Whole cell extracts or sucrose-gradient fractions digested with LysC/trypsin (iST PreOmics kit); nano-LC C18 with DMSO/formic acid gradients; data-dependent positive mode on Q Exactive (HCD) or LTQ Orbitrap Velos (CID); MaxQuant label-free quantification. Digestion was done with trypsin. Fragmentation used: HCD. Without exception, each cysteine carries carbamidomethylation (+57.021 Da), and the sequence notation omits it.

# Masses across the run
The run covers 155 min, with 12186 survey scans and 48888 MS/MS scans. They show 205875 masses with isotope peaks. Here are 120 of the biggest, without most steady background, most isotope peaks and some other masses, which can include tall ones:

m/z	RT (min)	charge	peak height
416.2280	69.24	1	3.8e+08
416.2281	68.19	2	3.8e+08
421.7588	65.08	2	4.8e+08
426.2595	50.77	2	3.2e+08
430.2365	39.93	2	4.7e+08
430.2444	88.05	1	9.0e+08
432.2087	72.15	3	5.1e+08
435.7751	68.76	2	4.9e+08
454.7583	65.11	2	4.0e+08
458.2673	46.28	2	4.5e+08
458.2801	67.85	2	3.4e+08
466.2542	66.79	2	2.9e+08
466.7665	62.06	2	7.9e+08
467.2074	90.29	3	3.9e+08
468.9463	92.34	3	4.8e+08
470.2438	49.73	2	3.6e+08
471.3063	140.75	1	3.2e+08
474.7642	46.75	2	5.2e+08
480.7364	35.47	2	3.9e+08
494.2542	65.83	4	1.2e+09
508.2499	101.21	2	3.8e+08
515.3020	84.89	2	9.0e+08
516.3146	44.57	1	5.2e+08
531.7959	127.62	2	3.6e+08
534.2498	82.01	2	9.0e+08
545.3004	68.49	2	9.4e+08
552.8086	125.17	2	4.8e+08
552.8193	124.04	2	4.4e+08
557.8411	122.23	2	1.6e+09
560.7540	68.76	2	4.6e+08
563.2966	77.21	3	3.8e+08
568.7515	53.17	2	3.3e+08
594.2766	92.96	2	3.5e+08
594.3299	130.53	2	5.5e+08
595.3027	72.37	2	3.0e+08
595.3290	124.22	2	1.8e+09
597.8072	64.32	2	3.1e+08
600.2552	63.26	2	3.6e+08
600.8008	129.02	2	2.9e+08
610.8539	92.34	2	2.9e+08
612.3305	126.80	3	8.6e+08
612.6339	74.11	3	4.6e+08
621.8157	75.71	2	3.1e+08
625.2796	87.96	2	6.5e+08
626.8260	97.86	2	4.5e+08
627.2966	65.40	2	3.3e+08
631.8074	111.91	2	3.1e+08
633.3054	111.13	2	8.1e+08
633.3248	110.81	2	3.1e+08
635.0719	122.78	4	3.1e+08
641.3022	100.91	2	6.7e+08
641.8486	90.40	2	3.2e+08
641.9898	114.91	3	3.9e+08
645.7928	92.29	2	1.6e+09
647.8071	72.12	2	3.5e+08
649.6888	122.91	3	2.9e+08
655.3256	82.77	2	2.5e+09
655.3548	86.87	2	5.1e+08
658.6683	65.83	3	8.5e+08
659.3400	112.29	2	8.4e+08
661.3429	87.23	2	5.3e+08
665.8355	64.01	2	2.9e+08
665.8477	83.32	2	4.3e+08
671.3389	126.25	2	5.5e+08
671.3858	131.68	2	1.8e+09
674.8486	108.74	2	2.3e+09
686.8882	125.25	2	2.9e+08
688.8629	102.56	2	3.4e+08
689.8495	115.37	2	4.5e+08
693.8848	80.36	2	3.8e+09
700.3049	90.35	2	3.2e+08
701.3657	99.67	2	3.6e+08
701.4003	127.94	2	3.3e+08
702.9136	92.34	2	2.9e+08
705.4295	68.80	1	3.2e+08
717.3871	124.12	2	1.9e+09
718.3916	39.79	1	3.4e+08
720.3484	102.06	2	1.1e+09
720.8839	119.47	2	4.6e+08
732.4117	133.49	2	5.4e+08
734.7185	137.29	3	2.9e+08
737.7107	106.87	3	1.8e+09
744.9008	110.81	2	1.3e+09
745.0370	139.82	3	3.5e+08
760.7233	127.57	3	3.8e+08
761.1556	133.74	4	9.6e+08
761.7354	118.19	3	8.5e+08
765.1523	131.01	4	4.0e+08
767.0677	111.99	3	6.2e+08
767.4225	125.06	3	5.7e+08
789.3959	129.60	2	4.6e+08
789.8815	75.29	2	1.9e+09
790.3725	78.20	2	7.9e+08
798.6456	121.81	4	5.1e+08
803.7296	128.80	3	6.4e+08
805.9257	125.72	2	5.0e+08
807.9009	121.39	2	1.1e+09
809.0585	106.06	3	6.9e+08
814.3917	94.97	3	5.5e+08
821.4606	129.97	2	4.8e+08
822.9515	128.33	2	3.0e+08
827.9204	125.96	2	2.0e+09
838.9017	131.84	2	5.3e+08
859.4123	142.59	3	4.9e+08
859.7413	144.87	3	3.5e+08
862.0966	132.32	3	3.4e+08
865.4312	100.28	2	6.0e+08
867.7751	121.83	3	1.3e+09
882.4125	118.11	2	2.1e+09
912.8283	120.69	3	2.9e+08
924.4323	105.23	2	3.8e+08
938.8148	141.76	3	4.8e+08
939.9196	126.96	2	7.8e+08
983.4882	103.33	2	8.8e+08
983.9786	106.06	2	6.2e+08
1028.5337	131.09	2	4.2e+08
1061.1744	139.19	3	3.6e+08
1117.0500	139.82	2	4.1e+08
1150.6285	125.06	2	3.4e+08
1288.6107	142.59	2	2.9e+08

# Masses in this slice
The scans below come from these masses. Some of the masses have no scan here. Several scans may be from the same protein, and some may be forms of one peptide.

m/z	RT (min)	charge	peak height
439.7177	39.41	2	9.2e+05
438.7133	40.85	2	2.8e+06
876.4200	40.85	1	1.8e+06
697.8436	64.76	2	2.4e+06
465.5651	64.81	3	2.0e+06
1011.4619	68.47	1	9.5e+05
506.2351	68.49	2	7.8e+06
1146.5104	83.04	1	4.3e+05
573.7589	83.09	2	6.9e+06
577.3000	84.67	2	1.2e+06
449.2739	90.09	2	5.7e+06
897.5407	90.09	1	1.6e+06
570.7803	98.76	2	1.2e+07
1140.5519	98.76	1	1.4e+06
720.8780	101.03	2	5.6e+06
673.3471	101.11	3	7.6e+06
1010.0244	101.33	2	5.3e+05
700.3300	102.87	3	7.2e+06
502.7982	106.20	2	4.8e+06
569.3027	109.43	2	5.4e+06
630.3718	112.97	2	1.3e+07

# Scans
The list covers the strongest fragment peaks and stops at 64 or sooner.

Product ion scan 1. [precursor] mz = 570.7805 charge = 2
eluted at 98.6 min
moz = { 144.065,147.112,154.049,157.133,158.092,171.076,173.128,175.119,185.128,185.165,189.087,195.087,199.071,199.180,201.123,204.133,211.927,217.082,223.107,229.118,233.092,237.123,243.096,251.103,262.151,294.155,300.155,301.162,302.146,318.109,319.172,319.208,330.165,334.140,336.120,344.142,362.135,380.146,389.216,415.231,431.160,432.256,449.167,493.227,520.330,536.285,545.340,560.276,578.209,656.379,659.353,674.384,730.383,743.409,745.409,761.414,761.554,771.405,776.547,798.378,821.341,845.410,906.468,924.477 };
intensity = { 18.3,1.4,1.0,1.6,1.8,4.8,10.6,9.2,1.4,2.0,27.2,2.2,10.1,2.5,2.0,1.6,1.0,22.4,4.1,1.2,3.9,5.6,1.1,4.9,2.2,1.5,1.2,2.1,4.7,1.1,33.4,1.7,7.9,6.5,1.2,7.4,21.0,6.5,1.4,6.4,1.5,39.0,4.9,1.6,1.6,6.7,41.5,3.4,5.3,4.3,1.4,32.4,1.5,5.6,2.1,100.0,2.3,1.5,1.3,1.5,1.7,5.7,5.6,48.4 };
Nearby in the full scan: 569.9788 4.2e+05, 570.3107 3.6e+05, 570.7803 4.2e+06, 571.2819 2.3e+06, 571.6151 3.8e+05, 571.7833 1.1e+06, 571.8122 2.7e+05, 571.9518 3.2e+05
Fragment assignments: 175.119 -> y1 | 262.151 -> y2 | 319.172 -> y3 | 432.256 -> y4 | 545.340 -> y5 | 674.384 -> y6 | 761.414 -> y7 | 924.477 -> y8 | 217.082 -> b2 | 380.146 -> b3 | 158.092 -> y1-NH3 | 301.162 -> y3-H2O | 302.146 -> y3-NH3 | 415.231 -> y4-NH3 | 743.409 -> y7-H2O | 906.468 -> y8-H2O | 199.071 -> b2-H2O | 362.135 -> b3-H2O | 449.167 -> b4-H2O | 578.209 -> b5-H2O | 189.087 -> a2 | 223.107 -> internal YS-CO | 233.092 -> internal YS-H2O | 251.103 -> internal YS | 330.165 -> internal SEI | 493.227 -> internal YSEI
Assignment: DTYSEILGSR 0.99

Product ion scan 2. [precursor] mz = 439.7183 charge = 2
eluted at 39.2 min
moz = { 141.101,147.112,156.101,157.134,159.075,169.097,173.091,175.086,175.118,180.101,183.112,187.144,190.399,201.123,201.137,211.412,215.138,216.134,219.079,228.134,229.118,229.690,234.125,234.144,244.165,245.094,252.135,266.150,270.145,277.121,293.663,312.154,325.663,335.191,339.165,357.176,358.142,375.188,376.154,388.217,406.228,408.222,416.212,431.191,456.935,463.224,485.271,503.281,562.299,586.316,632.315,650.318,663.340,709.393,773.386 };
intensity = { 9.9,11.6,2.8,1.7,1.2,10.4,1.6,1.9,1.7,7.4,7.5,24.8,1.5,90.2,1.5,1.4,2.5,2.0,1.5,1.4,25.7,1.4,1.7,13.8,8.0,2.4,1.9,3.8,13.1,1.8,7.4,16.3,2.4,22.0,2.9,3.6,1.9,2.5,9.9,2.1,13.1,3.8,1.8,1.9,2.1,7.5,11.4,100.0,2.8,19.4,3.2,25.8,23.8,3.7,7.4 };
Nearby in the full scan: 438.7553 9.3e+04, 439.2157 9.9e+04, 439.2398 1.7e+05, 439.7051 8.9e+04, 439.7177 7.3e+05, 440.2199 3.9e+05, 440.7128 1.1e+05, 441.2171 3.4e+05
Fragment assignments: 147.112 -> y1 | 234.144 -> y2 | 335.191 -> y3 | 406.228 -> y4 | 503.281 -> y5 | 650.318 -> y6 | 325.663 -> y6++ | 229.118 -> b2 | 376.154 -> b3 | 216.134 -> y2-H2O | 388.217 -> y4-H2O | 485.271 -> y5-H2O | 586.316 -> y6-CH4SO | 293.663 -> y6-CH4SO++ | 312.154 -> b3-CH4SO | 358.142 -> b3-H2O | 201.123 -> a2 | 141.101 -> internal PA-CO | 169.097 -> internal PA | 173.091 -> internal AT | 245.094 -> internal M[Oxidation]P | 252.135 -> internal PAT-H2O | 270.145 -> internal PAT | 357.176 -> internal PATS
Assignment: DLM[Oxidation]PATSK 0.99

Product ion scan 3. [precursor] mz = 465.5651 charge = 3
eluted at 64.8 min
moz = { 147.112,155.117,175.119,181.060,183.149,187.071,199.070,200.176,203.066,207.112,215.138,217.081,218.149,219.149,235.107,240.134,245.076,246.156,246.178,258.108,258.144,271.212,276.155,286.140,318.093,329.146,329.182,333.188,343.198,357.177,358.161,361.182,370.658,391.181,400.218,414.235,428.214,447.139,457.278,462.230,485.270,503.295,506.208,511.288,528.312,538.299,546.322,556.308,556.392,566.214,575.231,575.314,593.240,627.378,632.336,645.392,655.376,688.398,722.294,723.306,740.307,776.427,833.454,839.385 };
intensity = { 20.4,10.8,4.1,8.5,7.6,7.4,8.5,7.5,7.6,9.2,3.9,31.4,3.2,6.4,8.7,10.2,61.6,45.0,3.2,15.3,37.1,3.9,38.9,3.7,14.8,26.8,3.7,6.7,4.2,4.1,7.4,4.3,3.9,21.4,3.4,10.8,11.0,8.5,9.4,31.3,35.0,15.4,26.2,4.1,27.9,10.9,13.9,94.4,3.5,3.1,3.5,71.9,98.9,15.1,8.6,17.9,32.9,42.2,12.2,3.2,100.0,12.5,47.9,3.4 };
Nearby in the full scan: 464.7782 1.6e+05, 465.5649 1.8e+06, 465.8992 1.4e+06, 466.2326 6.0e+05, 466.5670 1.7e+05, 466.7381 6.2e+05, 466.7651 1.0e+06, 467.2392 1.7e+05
Fragment assignments: 147.112 -> y1 | 276.155 -> y2 | 391.181 -> y3 | 506.208 -> y4 | 593.240 -> y5 | 740.307 -> y6 | 370.658 -> y6++ | 343.198 -> b3 | 414.235 -> b4 | 485.270 -> b5 | 556.308 -> b6 | 655.376 -> b7 | 258.144 -> y2-H2O | 575.231 -> y5-H2O | 722.294 -> y6-H2O | 538.299 -> b6-H2O | 200.176 -> a2 | 457.278 -> a5 | 528.312 -> a6 | 627.378 -> a7 | 187.071 -> internal DA | 203.066 -> internal SD | 207.112 -> internal FS-CO | 217.081 -> internal DE-CO | 235.107 -> internal FS | 245.076 -> internal DE | 258.108 -> internal DAA | 286.140 -> internal VDA | 318.093 -> internal SDD | 329.146 -> internal DAAA | 357.177 -> internal VDAA
Assignment: KVDAAAVFSDDEK 0.99

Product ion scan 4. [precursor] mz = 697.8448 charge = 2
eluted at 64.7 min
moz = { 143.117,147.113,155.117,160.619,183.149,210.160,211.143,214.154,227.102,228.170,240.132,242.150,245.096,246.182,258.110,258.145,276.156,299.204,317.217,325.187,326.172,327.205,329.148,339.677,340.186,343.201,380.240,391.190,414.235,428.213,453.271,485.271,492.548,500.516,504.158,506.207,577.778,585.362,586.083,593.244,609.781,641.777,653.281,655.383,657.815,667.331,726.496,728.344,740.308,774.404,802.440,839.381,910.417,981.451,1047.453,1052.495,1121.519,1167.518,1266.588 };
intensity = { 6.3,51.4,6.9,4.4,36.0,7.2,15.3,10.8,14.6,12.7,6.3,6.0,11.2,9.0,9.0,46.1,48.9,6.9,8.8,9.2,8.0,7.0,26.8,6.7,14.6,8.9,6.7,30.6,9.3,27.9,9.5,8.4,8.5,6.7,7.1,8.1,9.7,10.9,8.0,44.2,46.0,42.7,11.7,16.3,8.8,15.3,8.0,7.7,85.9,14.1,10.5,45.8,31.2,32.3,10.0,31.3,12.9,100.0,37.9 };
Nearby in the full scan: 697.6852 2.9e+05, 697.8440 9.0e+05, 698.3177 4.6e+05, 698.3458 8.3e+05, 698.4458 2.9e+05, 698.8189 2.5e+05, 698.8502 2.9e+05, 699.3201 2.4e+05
Same neutral mass as scan 3, in a different charge state and at about the same time. Recurring here: that scan's b5, b7, y1, y2, y3, y4, y5 and y6.
Fragment assignments: 147.113 -> y1 | 276.156 -> y2 | 391.190 -> y3 | 506.207 -> y4 | 593.244 -> y5 | 740.308 -> y6 | 839.381 -> y7 | 910.417 -> y8 | 981.451 -> y9 | 1052.495 -> y10 | 1167.518 -> y11 | 1266.588 -> y12 | 228.170 -> b2 | 343.201 -> b3 | 414.235 -> b4 | 485.271 -> b5 | 655.383 -> b7 | 802.440 -> b8 | 258.145 -> y2-H2O | 210.160 -> b2-H2O | 211.143 -> b2-NH3 | 325.187 -> b3-H2O | 326.172 -> b3-NH3 | 242.150 -> internal AAV | 258.110 -> internal DAA | 329.148 -> internal DAAA
Assignment: KVDAAAVFSDDEK 0.99

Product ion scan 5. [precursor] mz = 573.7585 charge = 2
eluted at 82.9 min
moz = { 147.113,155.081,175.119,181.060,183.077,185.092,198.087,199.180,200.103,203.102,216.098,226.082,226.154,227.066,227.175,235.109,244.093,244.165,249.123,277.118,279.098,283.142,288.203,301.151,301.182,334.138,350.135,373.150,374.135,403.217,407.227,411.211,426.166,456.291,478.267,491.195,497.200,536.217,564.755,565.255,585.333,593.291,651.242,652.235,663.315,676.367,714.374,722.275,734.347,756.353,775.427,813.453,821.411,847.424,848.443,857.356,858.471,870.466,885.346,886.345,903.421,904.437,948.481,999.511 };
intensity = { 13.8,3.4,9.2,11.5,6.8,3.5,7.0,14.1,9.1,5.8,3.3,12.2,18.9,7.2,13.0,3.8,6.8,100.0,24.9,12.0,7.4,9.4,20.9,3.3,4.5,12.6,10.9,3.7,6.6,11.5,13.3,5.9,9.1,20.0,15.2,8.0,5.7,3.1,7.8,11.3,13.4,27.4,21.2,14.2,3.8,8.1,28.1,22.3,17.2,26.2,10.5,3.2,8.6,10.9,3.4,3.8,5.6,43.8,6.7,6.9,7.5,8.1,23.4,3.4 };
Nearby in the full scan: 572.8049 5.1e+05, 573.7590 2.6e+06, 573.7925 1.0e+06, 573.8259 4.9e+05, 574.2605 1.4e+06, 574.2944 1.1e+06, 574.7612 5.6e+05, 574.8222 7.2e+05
Fragment assignments: 147.113 -> y1 | 244.165 -> y2 | 407.227 -> y3 | 478.267 -> y4 | 593.291 -> y5 | 756.353 -> y6 | 903.421 -> y7 | 244.093 -> b2 | 226.154 -> y2-H2O | 226.082 -> b2-H2O | 227.066 -> b2-NH3 | 373.150 -> b3-H2O | 374.135 -> b3-NH3 | 536.217 -> b4-H2O | 651.242 -> b5-H2O | 722.275 -> b6-H2O | 885.346 -> b7-H2O | 216.098 -> a2 | 564.755 -> p-H2O++ | 235.109 -> internal AY | 279.098 -> internal YD | 350.135 -> internal YDA | 426.166 -> internal DFY | 497.200 -> internal FYDA | 886.345 -> b7-H2O isotope
Assignment: QDFYDAYPK 0.99
Probably mixed in: FEGVEEPLAR/2 at m/z 573.79, with 175.119 -> y1 | 277.118 -> b2 | 334.138 -> b3 | 456.291 -> y4 | 585.333 -> y5 | 714.374 -> y6 | 870.466 -> y8 | 999.511 -> y9

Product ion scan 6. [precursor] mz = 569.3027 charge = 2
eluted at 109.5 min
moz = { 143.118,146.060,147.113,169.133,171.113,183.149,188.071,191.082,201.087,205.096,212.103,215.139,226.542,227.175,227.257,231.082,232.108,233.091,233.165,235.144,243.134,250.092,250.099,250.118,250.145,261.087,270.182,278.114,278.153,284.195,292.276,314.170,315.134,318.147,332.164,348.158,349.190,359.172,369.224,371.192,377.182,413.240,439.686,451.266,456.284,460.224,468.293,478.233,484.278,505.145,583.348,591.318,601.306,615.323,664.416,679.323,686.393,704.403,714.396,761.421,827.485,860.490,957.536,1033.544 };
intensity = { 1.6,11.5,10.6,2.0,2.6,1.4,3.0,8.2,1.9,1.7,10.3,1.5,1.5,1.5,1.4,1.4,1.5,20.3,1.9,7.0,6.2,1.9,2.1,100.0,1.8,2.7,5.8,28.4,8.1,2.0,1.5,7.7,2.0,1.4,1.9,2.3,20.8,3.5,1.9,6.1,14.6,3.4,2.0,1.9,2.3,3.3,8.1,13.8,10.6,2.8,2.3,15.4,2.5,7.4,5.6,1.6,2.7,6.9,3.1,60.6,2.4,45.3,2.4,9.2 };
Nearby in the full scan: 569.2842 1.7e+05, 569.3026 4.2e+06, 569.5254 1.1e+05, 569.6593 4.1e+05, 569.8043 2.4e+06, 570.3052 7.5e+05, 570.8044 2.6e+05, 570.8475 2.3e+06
Fragment assignments: 147.113 -> y1 | 278.153 -> y2 | 349.190 -> y3 | 478.233 -> y4 | 591.318 -> y5 | 704.403 -> y6 | 761.421 -> y7 | 860.490 -> y8 | 278.114 -> b2 | 377.182 -> b3 | 332.164 -> y3-NH3 | 460.224 -> y4-H2O | 686.393 -> y6-H2O | 261.087 -> b2-NH3 | 359.172 -> b3-H2O | 250.118 -> a2 | 143.118 -> internal GL-CO | 171.113 -> internal GL | 201.087 -> internal EA | 215.139 -> internal IE-CO | 227.175 -> internal LI | 243.134 -> internal IE | 270.182 -> internal VGL | 284.195 -> internal GLI | 314.170 -> internal IEA | 413.240 -> internal GLIE
Assignment: NYVGLIEAMK 0.99

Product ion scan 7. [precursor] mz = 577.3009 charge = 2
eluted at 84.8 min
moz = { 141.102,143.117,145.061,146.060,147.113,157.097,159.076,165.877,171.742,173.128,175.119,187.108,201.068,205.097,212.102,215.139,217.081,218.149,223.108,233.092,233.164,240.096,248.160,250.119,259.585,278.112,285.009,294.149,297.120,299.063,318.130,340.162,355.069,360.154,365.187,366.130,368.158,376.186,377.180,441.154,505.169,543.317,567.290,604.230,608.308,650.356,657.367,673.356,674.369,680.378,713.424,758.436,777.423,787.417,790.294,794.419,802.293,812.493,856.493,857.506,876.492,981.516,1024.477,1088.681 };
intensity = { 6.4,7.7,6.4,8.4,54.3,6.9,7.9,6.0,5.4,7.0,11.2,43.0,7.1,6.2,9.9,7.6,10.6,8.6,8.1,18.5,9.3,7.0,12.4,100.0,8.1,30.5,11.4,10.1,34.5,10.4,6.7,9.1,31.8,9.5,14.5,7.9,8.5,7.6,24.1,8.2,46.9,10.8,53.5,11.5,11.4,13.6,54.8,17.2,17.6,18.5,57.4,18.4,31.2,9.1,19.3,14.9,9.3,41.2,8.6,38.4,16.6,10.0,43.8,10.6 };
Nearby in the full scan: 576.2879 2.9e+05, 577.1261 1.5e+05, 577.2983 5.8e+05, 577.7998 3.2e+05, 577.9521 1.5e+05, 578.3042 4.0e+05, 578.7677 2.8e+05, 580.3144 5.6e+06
Relative to scan 6, the neutral mass is about 16.00 Da heavier. Recurring here: scan 6's b2, b3 and y1. Moved by the same mass: scan 6's y2 to 294.149, y3 to 365.187, y7 to 777.423, y8 to 876.492.
Fragment assignments: 147.113 -> y1 | 294.149 -> y2 | 365.187 -> y3 | 777.423 -> y7 | 876.492 -> y8 | 278.112 -> b2 | 377.180 -> b3 | 543.317 -> y5-CH4SO | 713.424 -> y7-CH4SO | 812.493 -> y8-CH4SO | 360.154 -> b3-NH3 | 250.119 -> a2
Assignment: NYVGLIEAM[Oxidation]K 0.98

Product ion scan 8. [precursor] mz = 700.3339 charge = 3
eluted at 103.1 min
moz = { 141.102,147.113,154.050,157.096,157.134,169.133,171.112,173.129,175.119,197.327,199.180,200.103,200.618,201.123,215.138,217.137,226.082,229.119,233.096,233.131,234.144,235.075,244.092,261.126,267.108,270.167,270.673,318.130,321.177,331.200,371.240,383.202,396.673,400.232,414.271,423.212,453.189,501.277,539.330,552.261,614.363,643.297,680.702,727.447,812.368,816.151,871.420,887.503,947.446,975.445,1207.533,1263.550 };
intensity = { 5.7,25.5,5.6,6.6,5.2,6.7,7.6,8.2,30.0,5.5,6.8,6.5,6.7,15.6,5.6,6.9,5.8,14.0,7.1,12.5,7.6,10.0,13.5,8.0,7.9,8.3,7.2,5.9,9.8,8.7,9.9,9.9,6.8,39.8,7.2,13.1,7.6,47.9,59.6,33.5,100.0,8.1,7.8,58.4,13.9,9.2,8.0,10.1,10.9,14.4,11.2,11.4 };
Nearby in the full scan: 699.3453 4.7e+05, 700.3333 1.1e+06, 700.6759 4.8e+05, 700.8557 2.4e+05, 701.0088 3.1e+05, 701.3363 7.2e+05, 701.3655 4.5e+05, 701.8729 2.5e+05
Fragment assignments: 175.119 -> y1 | 400.232 -> y3 | 200.618 -> y3++ | 501.277 -> y4 | 614.363 -> y5 | 727.447 -> y6 | 423.212 -> b3 | 552.261 -> b4 | 812.368 -> b6 | 975.445 -> b7 | 383.202 -> y3-NH3 | 1207.533 -> b9-H2O | 947.446 -> a7 | 215.138 -> internal IT | 233.131 -> internal PY-CO | 235.075 -> internal SM[Oxidation] | 261.126 -> internal PY | 267.108 -> internal HE | 453.189 -> internal WHE
Assignment: VWHEPYYYSM[Oxidation]IITPQR 0.90

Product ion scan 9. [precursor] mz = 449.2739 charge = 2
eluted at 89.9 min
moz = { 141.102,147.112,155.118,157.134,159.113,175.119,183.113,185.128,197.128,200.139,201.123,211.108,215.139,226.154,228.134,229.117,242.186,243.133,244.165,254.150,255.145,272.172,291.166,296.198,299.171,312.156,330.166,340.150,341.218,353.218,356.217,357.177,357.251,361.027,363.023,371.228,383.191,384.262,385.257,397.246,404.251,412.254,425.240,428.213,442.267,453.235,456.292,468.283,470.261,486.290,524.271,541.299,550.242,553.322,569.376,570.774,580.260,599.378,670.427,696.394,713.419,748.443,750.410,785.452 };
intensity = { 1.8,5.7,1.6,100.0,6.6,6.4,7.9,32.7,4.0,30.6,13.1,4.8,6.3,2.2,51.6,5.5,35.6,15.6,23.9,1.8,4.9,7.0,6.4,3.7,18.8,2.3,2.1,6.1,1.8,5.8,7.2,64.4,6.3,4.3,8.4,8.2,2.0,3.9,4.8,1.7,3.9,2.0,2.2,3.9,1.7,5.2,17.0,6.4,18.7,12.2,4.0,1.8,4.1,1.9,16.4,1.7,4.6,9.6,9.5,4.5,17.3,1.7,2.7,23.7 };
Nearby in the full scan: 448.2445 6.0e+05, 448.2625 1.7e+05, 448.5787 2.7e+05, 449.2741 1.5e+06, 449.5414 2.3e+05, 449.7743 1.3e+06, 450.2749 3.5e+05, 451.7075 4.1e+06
Fragment assignments: 244.165 -> y2 | 357.251 -> y3 | 486.290 -> y4 | 599.378 -> y5 | 713.419 -> y6 | 185.128 -> b2 | 299.171 -> b3 | 412.254 -> b4 | 541.299 -> b5 | 226.154 -> y2-H2O | 468.283 -> y4-H2O | 696.394 -> y6-NH3 | 524.271 -> b5-NH3 | 157.134 -> a2 | 384.262 -> a4 | 341.218 -> internal LNI | 353.218 -> internal ELK-H2O | 356.217 -> internal IEL | 357.177 -> internal NIE | 371.228 -> internal ELK | 470.261 -> internal LNIE
Assignment: ALNIELKP 0.99

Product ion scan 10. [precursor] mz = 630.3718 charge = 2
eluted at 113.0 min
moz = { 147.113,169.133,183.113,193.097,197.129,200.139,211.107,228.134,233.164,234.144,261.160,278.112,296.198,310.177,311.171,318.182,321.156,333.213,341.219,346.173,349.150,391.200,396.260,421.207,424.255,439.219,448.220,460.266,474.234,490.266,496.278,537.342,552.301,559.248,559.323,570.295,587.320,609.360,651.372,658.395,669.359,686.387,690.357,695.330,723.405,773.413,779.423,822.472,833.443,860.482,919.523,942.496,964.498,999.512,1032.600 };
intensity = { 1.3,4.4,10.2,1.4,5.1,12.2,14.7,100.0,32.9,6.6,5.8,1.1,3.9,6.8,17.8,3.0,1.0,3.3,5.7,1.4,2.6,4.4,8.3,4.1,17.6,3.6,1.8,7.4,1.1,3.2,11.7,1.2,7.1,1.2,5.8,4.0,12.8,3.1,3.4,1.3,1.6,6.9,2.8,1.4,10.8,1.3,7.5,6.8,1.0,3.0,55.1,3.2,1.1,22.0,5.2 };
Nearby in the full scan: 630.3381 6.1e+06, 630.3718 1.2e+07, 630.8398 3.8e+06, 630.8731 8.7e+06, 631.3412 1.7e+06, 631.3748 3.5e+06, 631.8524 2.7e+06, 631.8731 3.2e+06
Fragment assignments: 147.113 -> y1 | 234.144 -> y2 | 333.213 -> y3 | 496.278 -> y4 | 609.360 -> y5 | 723.405 -> y6 | 822.472 -> y7 | 919.523 -> y8 | 460.266 -> y8++ | 1032.600 -> y9 | 228.134 -> b2 | 341.219 -> b3 | 537.342 -> b5 | 211.107 -> b2-NH3 | 200.139 -> a2 | 169.133 -> internal PV-CO | 197.129 -> internal PV | 311.171 -> internal PVN | 391.200 -> internal NIY | 424.255 -> internal NIPV | 490.266 -> internal VNIY | 587.320 -> internal PVNIY | 686.387 -> internal PVNIYV
Assignment: LNIPVNIYVSK 0.99

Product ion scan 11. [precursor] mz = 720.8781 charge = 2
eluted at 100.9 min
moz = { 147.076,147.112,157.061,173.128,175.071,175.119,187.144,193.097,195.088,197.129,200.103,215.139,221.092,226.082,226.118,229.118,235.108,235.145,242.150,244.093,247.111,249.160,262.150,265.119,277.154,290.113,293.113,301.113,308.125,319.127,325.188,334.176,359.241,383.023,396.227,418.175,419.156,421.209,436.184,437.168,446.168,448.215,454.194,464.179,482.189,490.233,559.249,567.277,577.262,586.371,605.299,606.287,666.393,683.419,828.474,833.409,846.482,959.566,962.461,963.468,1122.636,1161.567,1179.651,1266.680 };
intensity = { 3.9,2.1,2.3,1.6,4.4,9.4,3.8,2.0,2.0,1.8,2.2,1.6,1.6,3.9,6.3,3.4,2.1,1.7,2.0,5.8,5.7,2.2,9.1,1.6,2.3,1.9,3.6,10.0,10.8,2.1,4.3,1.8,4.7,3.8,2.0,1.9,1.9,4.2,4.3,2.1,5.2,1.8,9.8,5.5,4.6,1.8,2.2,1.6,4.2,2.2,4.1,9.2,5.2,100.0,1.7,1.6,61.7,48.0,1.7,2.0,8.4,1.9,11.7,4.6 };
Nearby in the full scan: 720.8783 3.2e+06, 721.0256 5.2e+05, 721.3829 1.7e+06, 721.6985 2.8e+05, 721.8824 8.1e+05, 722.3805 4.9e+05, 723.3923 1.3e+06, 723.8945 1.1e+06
Fragment assignments: 175.119 -> y1 | 359.241 -> y3 | 586.371 -> y5 | 683.419 -> y6 | 846.482 -> y7 | 959.566 -> y8 | 1122.636 -> y9 | 1179.651 -> y10 | 1266.680 -> y11 | 175.071 -> b2 | 319.127 -> b4 | 482.189 -> b5 | 666.393 -> y6-NH3 | 157.061 -> b2-H2O | 244.093 -> b3-H2O | 301.113 -> b4-H2O | 464.179 -> b5-H2O | 577.262 -> b6-H2O | 147.076 -> a2 | 454.194 -> a5 | 193.097 -> internal GY-CO | 221.092 -> internal GY | 226.118 -> internal PQ | 249.160 -> internal YL-CO | 277.154 -> internal YL | 290.113 -> internal SGY-H2O | 308.125 -> internal SGY | 325.188 -> internal PQV | 334.176 -> internal GYL | 396.227 -> internal PQVA | 421.209 -> internal SGYL
Assignment: SSSGYLYPQVALR 0.99

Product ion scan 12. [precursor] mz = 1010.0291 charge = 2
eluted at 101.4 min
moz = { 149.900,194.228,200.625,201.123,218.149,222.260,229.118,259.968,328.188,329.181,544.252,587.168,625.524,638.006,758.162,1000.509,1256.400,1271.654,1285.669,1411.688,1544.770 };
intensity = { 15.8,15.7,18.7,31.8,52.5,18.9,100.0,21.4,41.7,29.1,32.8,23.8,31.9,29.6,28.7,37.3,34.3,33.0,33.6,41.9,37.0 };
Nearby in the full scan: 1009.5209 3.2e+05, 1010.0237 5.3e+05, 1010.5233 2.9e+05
Fragment assignments: 218.149 -> y2 | 1271.654 -> y11 | 229.118 -> b2 | 328.188 -> b3 | 1411.688 -> b13 | 329.181 -> y3-H2O | 201.123 -> a2 | 1000.509 -> p-H2O++
Assignment: EVVFTGNHQASIQFLEAK selected as M+1 0.65; alternatively EVVFTGN[Deamidated]HQASIQFLEAK 0.10

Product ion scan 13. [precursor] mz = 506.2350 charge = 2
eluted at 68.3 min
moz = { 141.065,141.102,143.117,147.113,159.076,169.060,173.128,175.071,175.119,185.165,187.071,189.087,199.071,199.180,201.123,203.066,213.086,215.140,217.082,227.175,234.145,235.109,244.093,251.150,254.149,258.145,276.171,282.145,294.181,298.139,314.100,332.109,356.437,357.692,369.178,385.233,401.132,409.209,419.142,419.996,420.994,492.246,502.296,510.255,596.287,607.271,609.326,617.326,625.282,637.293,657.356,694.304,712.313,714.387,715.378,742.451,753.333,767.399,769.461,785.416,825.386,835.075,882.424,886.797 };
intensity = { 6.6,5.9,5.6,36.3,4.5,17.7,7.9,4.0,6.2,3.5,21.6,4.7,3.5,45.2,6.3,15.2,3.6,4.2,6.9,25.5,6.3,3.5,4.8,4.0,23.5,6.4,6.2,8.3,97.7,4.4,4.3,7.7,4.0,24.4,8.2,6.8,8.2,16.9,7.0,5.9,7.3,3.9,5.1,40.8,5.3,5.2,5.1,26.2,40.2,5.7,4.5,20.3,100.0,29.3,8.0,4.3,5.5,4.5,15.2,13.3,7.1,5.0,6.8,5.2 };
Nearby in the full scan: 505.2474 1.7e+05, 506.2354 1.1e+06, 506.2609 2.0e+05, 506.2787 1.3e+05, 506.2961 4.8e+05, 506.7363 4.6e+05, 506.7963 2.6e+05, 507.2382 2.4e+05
Fragment assignments: 147.113 -> y1 | 294.181 -> y2 | 409.209 -> y3 | 510.255 -> y4 | 625.282 -> y5 | 712.313 -> y6 | 882.424 -> y8 | 187.071 -> b2 | 276.171 -> y2-H2O | 492.246 -> y4-H2O | 607.271 -> y5-H2O | 694.304 -> y6-H2O | 169.060 -> b2-H2O | 282.145 -> b3-H2O | 369.178 -> b4-H2O | 159.076 -> a2 | 173.128 -> internal LS-CO | 175.071 -> internal SD-CO | 189.087 -> internal DT-CO | 199.071 -> internal DT-H2O | 201.123 -> internal LS | 203.066 -> internal SD | 217.082 -> internal DT | 258.145 -> internal GLS | 314.100 -> internal DTD-H2O | 332.109 -> internal DTD | 419.142 -> internal SDTD
Assignment: EGLSDTDFK 0.99

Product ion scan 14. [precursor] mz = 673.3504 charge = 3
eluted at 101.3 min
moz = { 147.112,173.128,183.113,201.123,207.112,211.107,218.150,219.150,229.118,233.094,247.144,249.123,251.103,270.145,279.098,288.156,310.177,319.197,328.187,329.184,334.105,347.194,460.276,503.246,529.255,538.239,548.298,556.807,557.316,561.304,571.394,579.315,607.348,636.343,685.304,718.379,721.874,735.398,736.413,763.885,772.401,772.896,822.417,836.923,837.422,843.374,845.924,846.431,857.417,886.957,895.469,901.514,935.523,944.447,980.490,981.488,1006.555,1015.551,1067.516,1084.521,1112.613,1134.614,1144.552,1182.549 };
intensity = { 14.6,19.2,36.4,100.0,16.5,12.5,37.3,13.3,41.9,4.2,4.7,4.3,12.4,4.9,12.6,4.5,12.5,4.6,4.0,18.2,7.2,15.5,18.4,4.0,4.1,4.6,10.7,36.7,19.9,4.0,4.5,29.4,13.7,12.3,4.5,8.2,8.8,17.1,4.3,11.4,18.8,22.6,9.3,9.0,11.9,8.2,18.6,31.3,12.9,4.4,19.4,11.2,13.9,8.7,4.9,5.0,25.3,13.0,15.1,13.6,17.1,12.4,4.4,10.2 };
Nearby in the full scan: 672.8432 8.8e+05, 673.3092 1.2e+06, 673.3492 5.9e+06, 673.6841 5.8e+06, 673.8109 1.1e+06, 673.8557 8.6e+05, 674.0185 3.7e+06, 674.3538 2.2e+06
Fragment assignments: 147.112 -> y1 | 218.150 -> y2 | 347.194 -> y3 | 460.276 -> y4 | 607.348 -> y5 | 735.398 -> y6 | 935.523 -> y8 | 1006.555 -> y9 | 1134.614 -> y10 | 636.343 -> y11++ | 721.874 -> y13++ | 772.401 -> y14++ | 845.924 -> y15++ | 895.469 -> y16++ | 229.118 -> b2 | 328.187 -> b3 | 329.184 -> y3-H2O | 718.379 -> y6-NH3 | 763.885 -> y14-NH3++ | 836.923 -> y15-H2O++ | 837.422 -> y15-NH3++ | 886.957 -> y16-NH3++ | 211.107 -> b2-H2O | 310.177 -> b3-H2O | 201.123 -> a2 | 219.150 -> internal VF-CO | 247.144 -> internal VF | 249.123 -> internal FT | 772.896 -> y14++ isotope | 846.431 -> y15++ isotope
Assignment: EVVFTGNHQASIQFLEAK 0.99
Probably mixed in: YDSGTGWPSFTK/2 at m/z 673.31, with 279.098 -> b2 | 579.315 -> y5 | 822.417 -> y7 | 980.490 -> y9 | 1067.516 -> y10 | 1182.549 -> y11

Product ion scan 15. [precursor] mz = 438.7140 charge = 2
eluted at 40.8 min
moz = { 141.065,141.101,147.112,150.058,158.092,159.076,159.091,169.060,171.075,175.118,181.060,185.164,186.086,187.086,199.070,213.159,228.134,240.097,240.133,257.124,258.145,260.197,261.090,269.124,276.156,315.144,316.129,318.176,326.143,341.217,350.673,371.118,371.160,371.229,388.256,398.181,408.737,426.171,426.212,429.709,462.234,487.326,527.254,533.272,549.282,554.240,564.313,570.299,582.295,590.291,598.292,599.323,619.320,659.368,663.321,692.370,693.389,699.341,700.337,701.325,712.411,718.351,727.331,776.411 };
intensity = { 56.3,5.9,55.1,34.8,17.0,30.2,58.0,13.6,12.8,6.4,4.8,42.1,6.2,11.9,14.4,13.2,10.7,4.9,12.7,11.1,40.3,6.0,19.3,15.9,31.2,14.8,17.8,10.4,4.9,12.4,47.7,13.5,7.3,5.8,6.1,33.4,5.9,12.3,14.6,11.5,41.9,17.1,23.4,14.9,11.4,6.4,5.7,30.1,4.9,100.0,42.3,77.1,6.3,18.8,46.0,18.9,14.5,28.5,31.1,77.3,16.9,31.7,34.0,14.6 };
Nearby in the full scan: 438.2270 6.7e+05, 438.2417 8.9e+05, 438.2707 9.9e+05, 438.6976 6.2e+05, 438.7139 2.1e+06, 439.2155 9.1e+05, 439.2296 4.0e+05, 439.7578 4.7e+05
Fragment assignments: 147.112 -> y1 | 276.156 -> y2 | 462.234 -> y3 | 533.272 -> y4 | 590.291 -> y5 | 718.351 -> y6 | 159.076 -> b2 | 258.145 -> y2-H2O | 700.337 -> y6-H2O | 701.325 -> y6-NH3 | 350.673 -> y6-H2O++ | 141.065 -> b2-H2O | 269.124 -> b3-H2O | 326.143 -> b4-H2O | 429.709 -> p-H2O++ | 158.092 -> internal QG-CO | 186.086 -> internal QG | 257.124 -> internal QGA | 315.144 -> internal GAW | 316.129 -> internal WE | 159.091 -> imm. W
Assignment: GTQGAWEK 0.99

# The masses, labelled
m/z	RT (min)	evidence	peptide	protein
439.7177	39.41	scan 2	DLM[Oxidation]PATSK	phoD
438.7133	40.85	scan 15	GTQGAWEK	phoD
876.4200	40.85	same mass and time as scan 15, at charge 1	GTQGAWEK	phoD
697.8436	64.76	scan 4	KVDAAAVFSDDEK	phoD
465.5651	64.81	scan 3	KVDAAAVFSDDEK	phoD
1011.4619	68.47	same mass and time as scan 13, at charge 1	EGLSDTDFK	phoD
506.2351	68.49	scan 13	EGLSDTDFK	phoD
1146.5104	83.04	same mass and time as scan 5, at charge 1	QDFYDAYPK	phoD
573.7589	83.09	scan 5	QDFYDAYPK	phoD
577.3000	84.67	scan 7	NYVGLIEAM[Oxidation]K	phoD
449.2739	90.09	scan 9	ALNIELKP	phoD
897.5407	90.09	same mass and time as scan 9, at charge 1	ALNIELKP	phoD
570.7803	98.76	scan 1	DTYSEILGSR	phoD
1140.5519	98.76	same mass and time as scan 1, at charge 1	DTYSEILGSR	phoD
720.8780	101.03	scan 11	SSSGYLYPQVALR	phoD
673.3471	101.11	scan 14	EVVFTGNHQASIQFLEAK	phoD
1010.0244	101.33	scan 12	EVVFTGNHQASIQFLEAK selected as M+1 (uncertain)	phoD, if the peptide is right
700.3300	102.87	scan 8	VWHEPYYYSM[Oxidation]IITPQR	phoD
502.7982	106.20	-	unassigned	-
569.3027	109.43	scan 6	NYVGLIEAMK	phoD
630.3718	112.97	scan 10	LNIPVNIYVSK	phoD

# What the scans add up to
- Scans 1, 2, 3, 4, 5, 6, 7, 8, 9, 10, 11, 13, 14 and 15: 12 peptides of Alkylphosphonate ABC tranporter (phoD, Q6MPJ4). These scans cover residues 59-79, 109-124, 145-157, 159-206, 233-241, 261-278 and 289-296 of its 296 residues. Scan 12 may belong here too.